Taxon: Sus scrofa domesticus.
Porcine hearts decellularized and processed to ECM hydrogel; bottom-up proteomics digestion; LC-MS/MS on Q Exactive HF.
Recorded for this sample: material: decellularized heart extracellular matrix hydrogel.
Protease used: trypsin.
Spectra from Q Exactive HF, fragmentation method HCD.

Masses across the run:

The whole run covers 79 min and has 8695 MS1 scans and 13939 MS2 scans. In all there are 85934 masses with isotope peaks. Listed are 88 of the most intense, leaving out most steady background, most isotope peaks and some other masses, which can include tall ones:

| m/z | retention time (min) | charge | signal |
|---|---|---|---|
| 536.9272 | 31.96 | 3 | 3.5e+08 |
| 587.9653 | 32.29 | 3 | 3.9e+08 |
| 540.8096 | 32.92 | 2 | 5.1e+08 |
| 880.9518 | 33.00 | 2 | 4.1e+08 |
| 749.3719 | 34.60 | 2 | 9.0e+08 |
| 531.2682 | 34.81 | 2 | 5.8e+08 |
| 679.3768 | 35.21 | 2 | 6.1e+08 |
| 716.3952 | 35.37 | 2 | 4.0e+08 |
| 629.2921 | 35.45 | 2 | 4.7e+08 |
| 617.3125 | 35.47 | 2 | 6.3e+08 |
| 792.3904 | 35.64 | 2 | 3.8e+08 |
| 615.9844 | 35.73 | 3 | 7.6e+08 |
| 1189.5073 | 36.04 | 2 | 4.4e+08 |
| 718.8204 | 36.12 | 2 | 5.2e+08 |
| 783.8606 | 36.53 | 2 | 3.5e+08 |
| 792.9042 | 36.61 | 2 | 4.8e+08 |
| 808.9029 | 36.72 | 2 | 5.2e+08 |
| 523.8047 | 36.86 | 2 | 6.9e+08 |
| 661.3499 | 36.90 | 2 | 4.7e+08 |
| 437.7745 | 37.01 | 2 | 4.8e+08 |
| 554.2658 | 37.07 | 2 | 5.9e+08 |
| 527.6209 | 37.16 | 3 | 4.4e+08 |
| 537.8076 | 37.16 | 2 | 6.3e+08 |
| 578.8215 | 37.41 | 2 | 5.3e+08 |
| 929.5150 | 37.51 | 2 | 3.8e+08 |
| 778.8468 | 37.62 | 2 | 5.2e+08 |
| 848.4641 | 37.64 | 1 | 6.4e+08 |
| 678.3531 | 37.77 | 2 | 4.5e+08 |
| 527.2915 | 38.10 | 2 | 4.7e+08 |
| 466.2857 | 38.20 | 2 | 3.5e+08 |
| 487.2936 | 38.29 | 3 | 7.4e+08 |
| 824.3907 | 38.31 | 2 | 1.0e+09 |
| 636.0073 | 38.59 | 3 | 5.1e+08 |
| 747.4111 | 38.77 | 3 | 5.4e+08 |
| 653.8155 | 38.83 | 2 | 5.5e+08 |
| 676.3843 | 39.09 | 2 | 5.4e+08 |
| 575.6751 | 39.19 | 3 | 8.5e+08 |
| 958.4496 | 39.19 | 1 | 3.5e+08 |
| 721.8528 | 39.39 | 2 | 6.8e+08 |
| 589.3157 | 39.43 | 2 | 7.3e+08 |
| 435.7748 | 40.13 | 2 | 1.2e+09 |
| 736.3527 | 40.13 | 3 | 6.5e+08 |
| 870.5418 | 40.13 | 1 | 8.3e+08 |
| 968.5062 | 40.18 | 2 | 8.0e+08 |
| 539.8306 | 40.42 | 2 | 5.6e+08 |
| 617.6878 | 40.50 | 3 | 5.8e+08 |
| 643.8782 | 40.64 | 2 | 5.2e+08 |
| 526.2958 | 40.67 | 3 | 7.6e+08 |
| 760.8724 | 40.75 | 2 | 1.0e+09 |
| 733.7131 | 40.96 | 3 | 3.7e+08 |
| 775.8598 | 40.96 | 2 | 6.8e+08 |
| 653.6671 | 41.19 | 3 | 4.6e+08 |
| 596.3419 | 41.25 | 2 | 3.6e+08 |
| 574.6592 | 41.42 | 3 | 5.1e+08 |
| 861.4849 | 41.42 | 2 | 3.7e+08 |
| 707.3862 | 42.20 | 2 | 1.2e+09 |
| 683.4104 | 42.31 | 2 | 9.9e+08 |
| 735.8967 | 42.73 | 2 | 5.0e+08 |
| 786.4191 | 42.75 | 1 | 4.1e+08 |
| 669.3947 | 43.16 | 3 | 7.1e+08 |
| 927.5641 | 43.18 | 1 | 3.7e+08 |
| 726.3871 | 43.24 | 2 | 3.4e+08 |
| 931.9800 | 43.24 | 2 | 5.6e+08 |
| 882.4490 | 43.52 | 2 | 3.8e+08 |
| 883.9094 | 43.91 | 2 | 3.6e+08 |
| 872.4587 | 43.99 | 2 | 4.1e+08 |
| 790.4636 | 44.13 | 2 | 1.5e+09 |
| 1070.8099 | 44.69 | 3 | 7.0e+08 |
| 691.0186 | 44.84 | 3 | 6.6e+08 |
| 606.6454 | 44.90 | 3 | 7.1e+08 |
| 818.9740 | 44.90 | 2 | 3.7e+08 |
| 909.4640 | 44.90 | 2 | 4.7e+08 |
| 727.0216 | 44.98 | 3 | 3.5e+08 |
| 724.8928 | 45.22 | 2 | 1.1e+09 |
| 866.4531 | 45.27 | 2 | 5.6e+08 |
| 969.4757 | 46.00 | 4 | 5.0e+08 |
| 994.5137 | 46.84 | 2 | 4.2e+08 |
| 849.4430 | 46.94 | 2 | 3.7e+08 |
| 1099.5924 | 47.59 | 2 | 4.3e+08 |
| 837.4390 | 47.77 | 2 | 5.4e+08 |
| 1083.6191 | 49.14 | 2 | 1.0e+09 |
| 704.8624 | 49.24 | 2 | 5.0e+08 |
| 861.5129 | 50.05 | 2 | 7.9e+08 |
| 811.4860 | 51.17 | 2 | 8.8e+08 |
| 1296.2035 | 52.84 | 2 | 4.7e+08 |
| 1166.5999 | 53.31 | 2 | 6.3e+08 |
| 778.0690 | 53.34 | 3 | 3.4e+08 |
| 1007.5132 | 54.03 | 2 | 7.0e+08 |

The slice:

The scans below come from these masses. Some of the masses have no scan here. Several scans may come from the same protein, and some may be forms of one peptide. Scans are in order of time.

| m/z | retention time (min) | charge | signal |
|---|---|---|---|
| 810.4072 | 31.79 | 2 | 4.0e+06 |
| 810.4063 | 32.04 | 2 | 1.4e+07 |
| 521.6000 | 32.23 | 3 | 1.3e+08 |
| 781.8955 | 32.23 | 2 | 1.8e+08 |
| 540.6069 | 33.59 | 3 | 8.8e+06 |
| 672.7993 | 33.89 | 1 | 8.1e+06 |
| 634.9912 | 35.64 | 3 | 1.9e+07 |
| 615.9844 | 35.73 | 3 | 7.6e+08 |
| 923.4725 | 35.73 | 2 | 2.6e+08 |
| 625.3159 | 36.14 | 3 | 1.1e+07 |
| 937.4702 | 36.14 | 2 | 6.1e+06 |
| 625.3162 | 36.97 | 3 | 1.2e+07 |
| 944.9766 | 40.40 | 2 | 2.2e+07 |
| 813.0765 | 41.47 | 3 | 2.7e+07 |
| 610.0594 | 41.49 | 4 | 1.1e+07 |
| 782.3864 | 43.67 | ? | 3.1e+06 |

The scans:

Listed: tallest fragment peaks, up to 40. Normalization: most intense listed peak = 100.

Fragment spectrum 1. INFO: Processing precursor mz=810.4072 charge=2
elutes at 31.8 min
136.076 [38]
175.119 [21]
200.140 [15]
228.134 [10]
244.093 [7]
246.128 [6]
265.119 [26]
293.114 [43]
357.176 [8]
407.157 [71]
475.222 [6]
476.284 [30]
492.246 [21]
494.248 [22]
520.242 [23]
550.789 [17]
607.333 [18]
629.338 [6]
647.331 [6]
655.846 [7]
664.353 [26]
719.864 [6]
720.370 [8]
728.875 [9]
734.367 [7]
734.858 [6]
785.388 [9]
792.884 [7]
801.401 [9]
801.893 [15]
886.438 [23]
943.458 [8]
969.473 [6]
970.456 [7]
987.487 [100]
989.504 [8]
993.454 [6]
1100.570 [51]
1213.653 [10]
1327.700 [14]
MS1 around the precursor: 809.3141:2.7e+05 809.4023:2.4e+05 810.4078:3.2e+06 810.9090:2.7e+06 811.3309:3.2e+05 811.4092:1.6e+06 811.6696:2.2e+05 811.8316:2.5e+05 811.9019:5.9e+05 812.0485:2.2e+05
Peak assignments: Y immonium (136.076), y1 (175.119), int. NL-CO (200.140), int. NL (228.134), int. EN (244.093), a2 (265.119), b2 (293.114), int. ENL (357.176), b3 (407.157), y4 (476.284), a4 (492.246), y8^2 (494.248), b4 (520.242), y9^2 (550.789), y10^2 (607.333), y11-NH3^2 (655.846), y11^2 (664.353), y12-H2O^2 (719.864), y12-H2O^2+i (720.370), y12^2 (728.875), b6 (734.367), y6 (785.388), parent-H2O^2 (801.401), parent-NH3^2 (801.893), y7 (886.438), y8-H2O (969.473), y8-NH3 (970.456), y8 (987.487), y9 (1100.570), y10 (1213.653), y11 (1327.700)
Best hit: YENLITTH(+57.02)DSTIR (confidence 70%); or something unlisted (confidence 30%)
From: Fibrinogen gamma chain (FGG, A0A8D1JIK3), if the peptide is right

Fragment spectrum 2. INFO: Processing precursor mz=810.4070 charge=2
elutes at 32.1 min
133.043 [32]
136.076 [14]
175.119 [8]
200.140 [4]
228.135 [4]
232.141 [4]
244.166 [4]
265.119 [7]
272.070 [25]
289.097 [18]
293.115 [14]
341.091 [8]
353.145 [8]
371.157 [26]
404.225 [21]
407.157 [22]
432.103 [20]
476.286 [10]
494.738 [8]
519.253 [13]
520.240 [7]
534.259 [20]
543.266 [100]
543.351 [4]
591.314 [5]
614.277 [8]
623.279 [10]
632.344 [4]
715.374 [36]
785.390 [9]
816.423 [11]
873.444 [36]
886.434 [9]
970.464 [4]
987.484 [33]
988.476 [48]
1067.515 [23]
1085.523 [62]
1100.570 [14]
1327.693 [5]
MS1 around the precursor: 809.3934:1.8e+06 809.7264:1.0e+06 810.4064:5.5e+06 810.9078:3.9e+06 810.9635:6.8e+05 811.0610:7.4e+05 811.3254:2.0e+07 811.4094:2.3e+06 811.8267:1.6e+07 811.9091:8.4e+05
Peak assignments: Y immonium (136.076), y1 (175.119), a2 (265.119), b2 (293.115), b3 (407.157), y4 (476.286), b4 (520.240), y5 (591.314), y6 (785.390), y7 (886.434), y8-NH3 (970.464), y8 (987.484), y9 (1100.570), y11 (1327.693)
Best hit: YENLITTH(+57.02)DSTIR (confidence 75%); or something unlisted (confidence 25%)
From: Fibrinogen gamma chain (FGG, A0A8D1JIK3), if the peptide is right

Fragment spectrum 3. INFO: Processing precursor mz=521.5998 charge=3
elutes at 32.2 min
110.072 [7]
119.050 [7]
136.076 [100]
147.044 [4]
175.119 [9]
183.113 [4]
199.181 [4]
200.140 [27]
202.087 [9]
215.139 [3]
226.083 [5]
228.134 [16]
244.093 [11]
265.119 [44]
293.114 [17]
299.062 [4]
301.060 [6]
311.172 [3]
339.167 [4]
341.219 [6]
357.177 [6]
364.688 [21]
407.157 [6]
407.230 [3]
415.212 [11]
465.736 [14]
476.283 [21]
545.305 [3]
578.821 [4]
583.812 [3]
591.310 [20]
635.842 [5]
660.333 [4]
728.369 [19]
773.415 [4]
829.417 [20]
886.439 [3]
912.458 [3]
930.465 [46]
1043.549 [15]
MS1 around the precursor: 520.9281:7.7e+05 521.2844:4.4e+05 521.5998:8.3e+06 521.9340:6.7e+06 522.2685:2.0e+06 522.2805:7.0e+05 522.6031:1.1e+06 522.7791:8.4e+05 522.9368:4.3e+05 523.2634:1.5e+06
Peak assignments: H immonium (110.072), Y immonium (136.076), y1 (175.119), int. NL-CO (200.140), int. IT (215.139), int. EN-H2O (226.083), int. NL (228.134), int. EN (244.093), a2 (265.119), b2 (293.114), int. ENL-H2O (339.167), int. NLI (341.219), int. ENL (357.177), y6^2 (364.688), b3 (407.157), y7^2 (415.212), y8^2 (465.736), y4 (476.283), y10^2 (578.821), y5 (591.310), y11^2 (635.842), y6 (728.369), y7 (829.417), y8-H2O (912.458), y8 (930.465), y9 (1043.549)
Best hit: YENLITTHDSTIR (confidence 99%)
From: Fibrinogen gamma chain (FGG, A0A8D1JIK3)

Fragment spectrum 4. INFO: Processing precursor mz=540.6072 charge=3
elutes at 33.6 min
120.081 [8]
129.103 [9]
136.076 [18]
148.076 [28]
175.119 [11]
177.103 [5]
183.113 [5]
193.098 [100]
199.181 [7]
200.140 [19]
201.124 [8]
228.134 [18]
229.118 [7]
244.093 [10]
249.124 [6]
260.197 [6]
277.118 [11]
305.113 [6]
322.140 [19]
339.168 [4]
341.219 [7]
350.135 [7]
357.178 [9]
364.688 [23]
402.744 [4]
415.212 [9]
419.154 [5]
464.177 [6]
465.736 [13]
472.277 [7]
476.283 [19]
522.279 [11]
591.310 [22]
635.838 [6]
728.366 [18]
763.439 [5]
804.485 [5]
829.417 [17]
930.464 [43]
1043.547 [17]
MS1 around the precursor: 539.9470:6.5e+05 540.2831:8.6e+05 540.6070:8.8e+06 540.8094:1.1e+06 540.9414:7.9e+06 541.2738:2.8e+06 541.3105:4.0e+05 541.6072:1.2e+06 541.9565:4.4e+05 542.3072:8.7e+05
Against scan 3, this peptide measures about 57.02 Da heavier. The peaks in common include scan 3's y6, y6^2, y7, y7^2, y8, y8^2, y9 and y11^2. Shifted by that mass: that scan's b2 to 350.135, b3 to 464.177.
Peak assignments: Y immonium (136.076), y1 (175.119), a1 (193.098), int. NL-CO (200.140), int. NL (228.134), int. EN (244.093), a2 (322.140), int. ENL-H2O (339.168), int. NLI (341.219), b2 (350.135), int. ENL (357.178), y6^2 (364.688), y7^2 (415.212), b3 (464.177), y8^2 (465.736), y4 (476.283), y9^2 (522.279), y5 (591.310), y11^2 (635.838), y6 (728.366), y7 (829.417), y8 (930.464), y9 (1043.547)
Best hit: (+57.02)-YENLITTHDSTIR (confidence 65%); or YE(+57.02)NLITTHDSTIR (confidence 5%); or something unlisted (confidence 30%)
From: Fibrinogen gamma chain (FGG, A0A8D1JIK3), if the peptide is right

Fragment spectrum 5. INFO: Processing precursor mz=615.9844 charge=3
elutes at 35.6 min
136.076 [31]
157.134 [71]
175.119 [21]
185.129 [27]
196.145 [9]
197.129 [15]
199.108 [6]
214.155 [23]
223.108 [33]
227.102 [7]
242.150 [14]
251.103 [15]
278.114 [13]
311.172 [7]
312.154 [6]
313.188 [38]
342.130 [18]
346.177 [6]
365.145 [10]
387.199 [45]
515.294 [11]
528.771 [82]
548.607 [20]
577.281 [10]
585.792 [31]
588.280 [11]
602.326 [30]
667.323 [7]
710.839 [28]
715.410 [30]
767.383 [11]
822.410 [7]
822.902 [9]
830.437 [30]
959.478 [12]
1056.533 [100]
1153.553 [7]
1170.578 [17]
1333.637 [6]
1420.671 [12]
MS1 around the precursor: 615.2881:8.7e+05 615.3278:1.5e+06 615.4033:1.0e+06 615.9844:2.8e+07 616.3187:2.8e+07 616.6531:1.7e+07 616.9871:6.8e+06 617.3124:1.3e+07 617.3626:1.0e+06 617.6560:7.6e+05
Peak assignments: Y immonium (136.076), a2 (157.134), y1 (175.119), b2 (185.129), int. PE-CO (199.108), int. IQ-CO (214.155), int. SY-CO (223.108), int. PE (227.102), int. IQ (242.150), int. SY (251.103), int. YN (278.114), b3 (313.188), int. PED (342.130), int. SYN (365.145), y3 (387.199), y4 (515.294), y9^2 (528.771), y10-NH3^2 (577.281), y10^2 (585.792), y5 (602.326), y11^2 (667.323), y12^2 (710.839), y6 (715.410), y13^2 (767.383), y14-H2O^2 (822.410), y14-NH3^2 (822.902), y7 (830.437), y8 (959.478), y9 (1056.533), y10-NH3 (1153.553), y10 (1170.578), y11 (1333.637), y12 (1420.671)
Best hit: AIQISYNPEDLSKPDR (confidence 99%)
From: Fibrinogen gamma chain (FGG, A0A8D1JIK3)

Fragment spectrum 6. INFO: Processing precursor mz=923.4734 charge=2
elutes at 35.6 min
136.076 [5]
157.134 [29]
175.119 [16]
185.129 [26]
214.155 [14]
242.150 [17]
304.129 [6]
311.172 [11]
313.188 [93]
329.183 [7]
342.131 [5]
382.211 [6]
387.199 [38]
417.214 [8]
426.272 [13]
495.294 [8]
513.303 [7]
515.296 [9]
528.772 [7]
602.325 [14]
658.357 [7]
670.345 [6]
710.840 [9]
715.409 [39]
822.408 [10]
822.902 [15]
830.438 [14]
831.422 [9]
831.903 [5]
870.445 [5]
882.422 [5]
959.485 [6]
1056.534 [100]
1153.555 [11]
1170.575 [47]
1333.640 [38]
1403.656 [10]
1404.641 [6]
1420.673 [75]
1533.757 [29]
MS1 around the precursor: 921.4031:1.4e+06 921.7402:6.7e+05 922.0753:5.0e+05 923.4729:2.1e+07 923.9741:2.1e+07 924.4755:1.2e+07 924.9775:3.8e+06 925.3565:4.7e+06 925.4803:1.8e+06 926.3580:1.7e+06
Same neutral mass as scan 5, in a different charge state and at about the same time. Shared peaks include scan 5's y7, y8, y9, y9^2, y10, y11, y12 and y12^2.
Peak assignments: Y immonium (136.076), a2 (157.134), y1 (175.119), b2 (185.129), int. IQ-CO (214.155), int. IQ (242.150), int. QIS-H2O (311.172), b3 (313.188), int. QIS (329.183), int. PED (342.131), y3 (387.199), b4 (426.272), b5-H2O (495.294), b5 (513.303), y4 (515.296), y9^2 (528.772), y5 (602.325), b6-H2O (658.357), int. PEDLSK (670.345), y12^2 (710.840), y6 (715.409), y14-H2O^2 (822.408), y14-NH3^2 (822.902), y7 (830.438), b8-NH3 (870.445), y8 (959.485), y9 (1056.534), y10-NH3 (1153.555), y10 (1170.575), y11 (1333.640), y12-NH3 (1403.656), y12 (1420.673), y13 (1533.757)
Best hit: AIQISYNPEDLSKPDR (confidence 99%)
From: Fibrinogen gamma chain (FGG, A0A8D1JIK3)

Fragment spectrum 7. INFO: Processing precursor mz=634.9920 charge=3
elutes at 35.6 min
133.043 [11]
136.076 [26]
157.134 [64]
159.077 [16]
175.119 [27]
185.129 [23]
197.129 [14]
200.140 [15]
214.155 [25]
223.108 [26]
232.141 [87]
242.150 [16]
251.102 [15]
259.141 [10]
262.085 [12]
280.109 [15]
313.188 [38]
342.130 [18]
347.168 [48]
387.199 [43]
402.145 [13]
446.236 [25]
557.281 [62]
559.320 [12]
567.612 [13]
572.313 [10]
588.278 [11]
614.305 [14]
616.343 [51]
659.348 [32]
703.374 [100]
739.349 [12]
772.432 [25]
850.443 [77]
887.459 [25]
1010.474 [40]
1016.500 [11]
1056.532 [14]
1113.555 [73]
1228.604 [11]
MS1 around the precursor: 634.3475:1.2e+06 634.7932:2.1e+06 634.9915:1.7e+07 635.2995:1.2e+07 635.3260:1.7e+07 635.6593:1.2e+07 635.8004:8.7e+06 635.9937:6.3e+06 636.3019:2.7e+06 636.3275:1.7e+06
Compared with scan 6, the neutral mass is about 57.02 Da heavier. Shared peaks include that scan's b2, b3, y1 and y3. Moved by the same mass, divided by the ion's charge: that scan's y4 to 572.313, y5 to 659.348, y6 to 772.432, y9 to 1113.555, y9^2 to 557.281.
Peak assignments: Y immonium (136.076), a2 (157.134), y1 (175.119), b2 (185.129), int. IQ-CO (214.155), int. SY-CO (223.108), int. IQ (242.150), int. SY (251.102), b3 (313.188), int. PED (342.130), y3 (387.199), y9^2 (557.281), y4 (572.313), y10^2 (614.305), y5 (659.348), y12^2 (739.349), y6 (772.432), b8 (887.459), b9 (1016.500), y9 (1113.555)
Best hit: AIQISYNPEDLSK(+57.02)PDR (confidence 75%); or something unlisted (confidence 25%)
From: Fibrinogen gamma chain (FGG, A0A8D1JIK3), if the peptide is right

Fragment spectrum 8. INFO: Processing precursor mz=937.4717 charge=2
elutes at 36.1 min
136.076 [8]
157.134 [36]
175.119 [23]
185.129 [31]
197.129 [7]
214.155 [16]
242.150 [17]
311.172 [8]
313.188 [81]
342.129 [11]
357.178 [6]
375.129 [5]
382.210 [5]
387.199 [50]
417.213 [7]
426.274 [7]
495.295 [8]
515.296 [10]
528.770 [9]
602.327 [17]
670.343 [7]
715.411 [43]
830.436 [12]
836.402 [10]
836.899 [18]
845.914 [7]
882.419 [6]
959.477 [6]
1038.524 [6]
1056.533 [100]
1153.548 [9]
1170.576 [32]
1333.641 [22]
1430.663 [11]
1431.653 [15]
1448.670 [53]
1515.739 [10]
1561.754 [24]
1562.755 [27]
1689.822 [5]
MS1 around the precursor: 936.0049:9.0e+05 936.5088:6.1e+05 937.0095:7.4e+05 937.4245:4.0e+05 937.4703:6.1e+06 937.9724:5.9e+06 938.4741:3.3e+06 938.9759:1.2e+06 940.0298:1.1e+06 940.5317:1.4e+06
Against scan 6, the neutral mass is about 28.00 Da heavier. Shared peaks include scan 6's y5, y6, y7, y8, y9, y9^2, y10 and y11. Moved by the same mass: scan 6's y12 to 1448.670, y13 to 1561.754.
Peak assignments: Y immonium (136.076), a2 (157.134), y1 (175.119), b2 (185.129), int. IQ-CO (214.155), int. IQ (242.150), b3 (313.188), int. PED (342.129), int. QIS(+27.99) (357.178), y3 (387.199), b4 (426.274), y4 (515.296), y9^2 (528.770), y5 (602.327), int. PEDLSK (670.343), y6 (715.411), y7 (830.436), y14-H2O^2 (836.402), y14-NH3^2 (836.899), y8 (959.477), y9-H2O (1038.524), y9 (1056.533), y10-NH3 (1153.548), y10 (1170.576), y11 (1333.641), y12-H2O (1430.663), y12-NH3 (1431.653), y12 (1448.670), y13 (1561.754), y13+i (1562.755), y14 (1689.822)
Best hit: AIQIS(+27.99)YNPEDLSKPDR (confidence 90%)
From: Fibrinogen gamma chain (FGG, A0A8D1JIK3)

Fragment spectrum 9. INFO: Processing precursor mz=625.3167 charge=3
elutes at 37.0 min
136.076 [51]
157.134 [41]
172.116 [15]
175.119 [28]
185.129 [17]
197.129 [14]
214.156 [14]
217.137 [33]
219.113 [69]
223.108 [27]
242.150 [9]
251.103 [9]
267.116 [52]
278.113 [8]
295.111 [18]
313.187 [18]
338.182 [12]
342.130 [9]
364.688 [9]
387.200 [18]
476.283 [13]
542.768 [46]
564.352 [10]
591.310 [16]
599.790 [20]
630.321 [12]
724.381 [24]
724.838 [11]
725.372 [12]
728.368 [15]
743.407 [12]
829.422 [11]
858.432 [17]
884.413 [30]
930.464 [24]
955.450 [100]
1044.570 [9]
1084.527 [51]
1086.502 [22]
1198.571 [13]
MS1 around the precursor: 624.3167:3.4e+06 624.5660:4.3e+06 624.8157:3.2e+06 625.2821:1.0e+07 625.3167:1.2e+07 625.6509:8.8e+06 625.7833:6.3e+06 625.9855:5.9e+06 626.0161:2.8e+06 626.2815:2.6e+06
The same neutral mass as scan 8, at another charge. A modification may sit on another residue here, which would move the fragments between the two sites. The peaks in common include scan 8's b2, b3, y1 and y3.
Peak assignments: Y immonium (136.076), a2 (157.134), y1 (175.119), b2 (185.129), b3 (313.187), int. PED (342.130), y3 (387.200), y9^2 (542.768), y10^2 (599.790), y5 (630.321), y12^2 (724.838), y6 (743.407), y7 (858.432), y9 (1084.527), y10 (1198.571)
Best hit: AIQISYNPEDLS(+27.99)KPDR (confidence 90%)
From: Fibrinogen gamma chain (FGG, A0A8D1JIK3)

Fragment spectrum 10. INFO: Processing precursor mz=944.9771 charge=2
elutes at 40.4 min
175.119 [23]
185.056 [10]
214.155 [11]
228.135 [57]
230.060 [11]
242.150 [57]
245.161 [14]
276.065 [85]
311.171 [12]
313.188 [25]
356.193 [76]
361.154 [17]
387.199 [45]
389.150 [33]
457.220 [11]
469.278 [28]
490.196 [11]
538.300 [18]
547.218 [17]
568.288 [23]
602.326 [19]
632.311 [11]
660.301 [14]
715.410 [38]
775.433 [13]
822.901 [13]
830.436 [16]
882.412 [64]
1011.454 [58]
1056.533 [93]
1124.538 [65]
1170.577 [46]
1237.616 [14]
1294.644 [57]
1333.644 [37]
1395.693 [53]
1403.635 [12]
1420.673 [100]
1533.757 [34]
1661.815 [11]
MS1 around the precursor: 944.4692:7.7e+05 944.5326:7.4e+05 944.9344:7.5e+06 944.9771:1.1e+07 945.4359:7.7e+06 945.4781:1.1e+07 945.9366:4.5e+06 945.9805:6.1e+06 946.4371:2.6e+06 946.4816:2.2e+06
Compared with scan 6, this peptide measures about 43.01 Da heavier. The peaks in common include scan 6's y5, y6, y7, y9, y10, y11, y12 and y13. Moved by the same mass: that scan's b2 to 228.135, b3 to 356.193, b4 to 469.278.
Peak assignments: y1 (175.119), int. IQ-CO (214.155), b2 (228.135), int. IQ (242.150), int. SKP (313.188), b3 (356.193), y3 (387.199), b4 (469.278), b5-H2O (538.300), y5 (602.326), y6 (715.410), y14-NH3^2 (822.901), y7 (830.436), y9 (1056.533), y10 (1170.577), y11 (1333.644), y12-NH3 (1403.635), y12 (1420.673), y13 (1533.757), y14 (1661.815)
Best hit: (+43.01)-AIQISYNPEDLSKPDR (confidence 80%); or something unlisted (confidence 20%)
From: Fibrinogen gamma chain (FGG, A0A8D1JIK3), if the peptide is right

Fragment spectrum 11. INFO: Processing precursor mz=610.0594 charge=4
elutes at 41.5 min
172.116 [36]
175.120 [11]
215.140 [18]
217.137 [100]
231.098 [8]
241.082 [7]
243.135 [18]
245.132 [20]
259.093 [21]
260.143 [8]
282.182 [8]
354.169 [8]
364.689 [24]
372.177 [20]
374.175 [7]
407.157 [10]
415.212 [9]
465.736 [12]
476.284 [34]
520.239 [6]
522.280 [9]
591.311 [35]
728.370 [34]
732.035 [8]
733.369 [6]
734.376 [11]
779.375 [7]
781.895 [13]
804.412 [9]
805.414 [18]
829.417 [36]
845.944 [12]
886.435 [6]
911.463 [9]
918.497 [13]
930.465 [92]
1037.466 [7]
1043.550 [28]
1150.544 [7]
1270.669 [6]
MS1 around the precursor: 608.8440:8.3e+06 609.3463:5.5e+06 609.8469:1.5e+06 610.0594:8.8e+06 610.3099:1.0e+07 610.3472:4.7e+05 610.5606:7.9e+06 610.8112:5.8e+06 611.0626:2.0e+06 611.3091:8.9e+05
Relative to scan 3, this peptide measures about 874.43 Da heavier. The peaks in common include that scan's y5, y6, y6^2, y7, y7^2, y8, y8^2 and y9.
Peak assignments: y1 (175.120), int. IT (215.140), a2 (217.137), int. EE-CO (231.098), int. EE-H2O (241.082), int. LE (243.135), b2 (245.132), int. EE (259.093), int. MK (260.143), int. LEE-H2O (354.169), y6^2 (364.689), int. LEE (372.177), b3 (374.175), int. YEN (407.157), y7^2 (415.212), y8^2 (465.736), y4 (476.284), int. YENL (520.239), y9^2 (522.280), y5 (591.311), y6 (728.370), y13^2 (781.895), y7 (829.417), y14^2 (845.944), y15^2 (911.463), y8 (930.465), y9 (1043.550), y11 (1270.669)
Best hit: MLEEIMKYENLITTHDSTIR (confidence 99%)
From: Fibrinogen gamma chain (FGG, A0A8D1JIK3)

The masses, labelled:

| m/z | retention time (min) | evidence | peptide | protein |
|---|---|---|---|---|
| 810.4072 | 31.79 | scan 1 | YENLITTH(+57.02)DSTIR (uncertain) | FGG, if the peptide is right |
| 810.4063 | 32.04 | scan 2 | YENLITTH(+57.02)DSTIR (uncertain) | FGG, if the peptide is right |
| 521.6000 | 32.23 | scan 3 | YENLITTHDSTIR | FGG |
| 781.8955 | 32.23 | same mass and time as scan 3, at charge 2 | YENLITTHDSTIR | FGG |
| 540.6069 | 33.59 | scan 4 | (+57.02)-YENLITTHDSTIR (uncertain) | FGG, if the peptide is right |
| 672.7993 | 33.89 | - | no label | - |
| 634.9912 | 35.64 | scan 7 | AIQISYNPEDLSK(+57.02)PDR (uncertain) | FGG, if the peptide is right |
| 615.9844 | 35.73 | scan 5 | AIQISYNPEDLSKPDR | FGG |
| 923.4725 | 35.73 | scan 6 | AIQISYNPEDLSKPDR | FGG |
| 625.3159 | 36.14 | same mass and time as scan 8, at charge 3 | AIQIS(+27.99)YNPEDLSKPDR | FGG |
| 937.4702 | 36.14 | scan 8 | AIQIS(+27.99)YNPEDLSKPDR | FGG |
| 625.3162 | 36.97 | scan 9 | AIQISYNPEDLS(+27.99)KPDR | FGG |
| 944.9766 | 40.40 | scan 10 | (+43.01)-AIQISYNPEDLSKPDR (uncertain) | FGG, if the peptide is right |
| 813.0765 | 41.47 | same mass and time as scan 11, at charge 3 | MLEEIMKYENLITTHDSTIR | FGG |
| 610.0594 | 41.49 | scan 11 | MLEEIMKYENLITTHDSTIR | FGG |
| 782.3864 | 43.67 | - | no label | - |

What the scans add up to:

- Scans 3, 5, 6, 8, 9 and 11: 3 peptides of Fibrinogen gamma chain (FGG, A0A8D1JIK3). These scans cover residues 90-105 and 116-135 of its 454 residues. Scans 1, 2, 4, 7 and 10 may belong here too.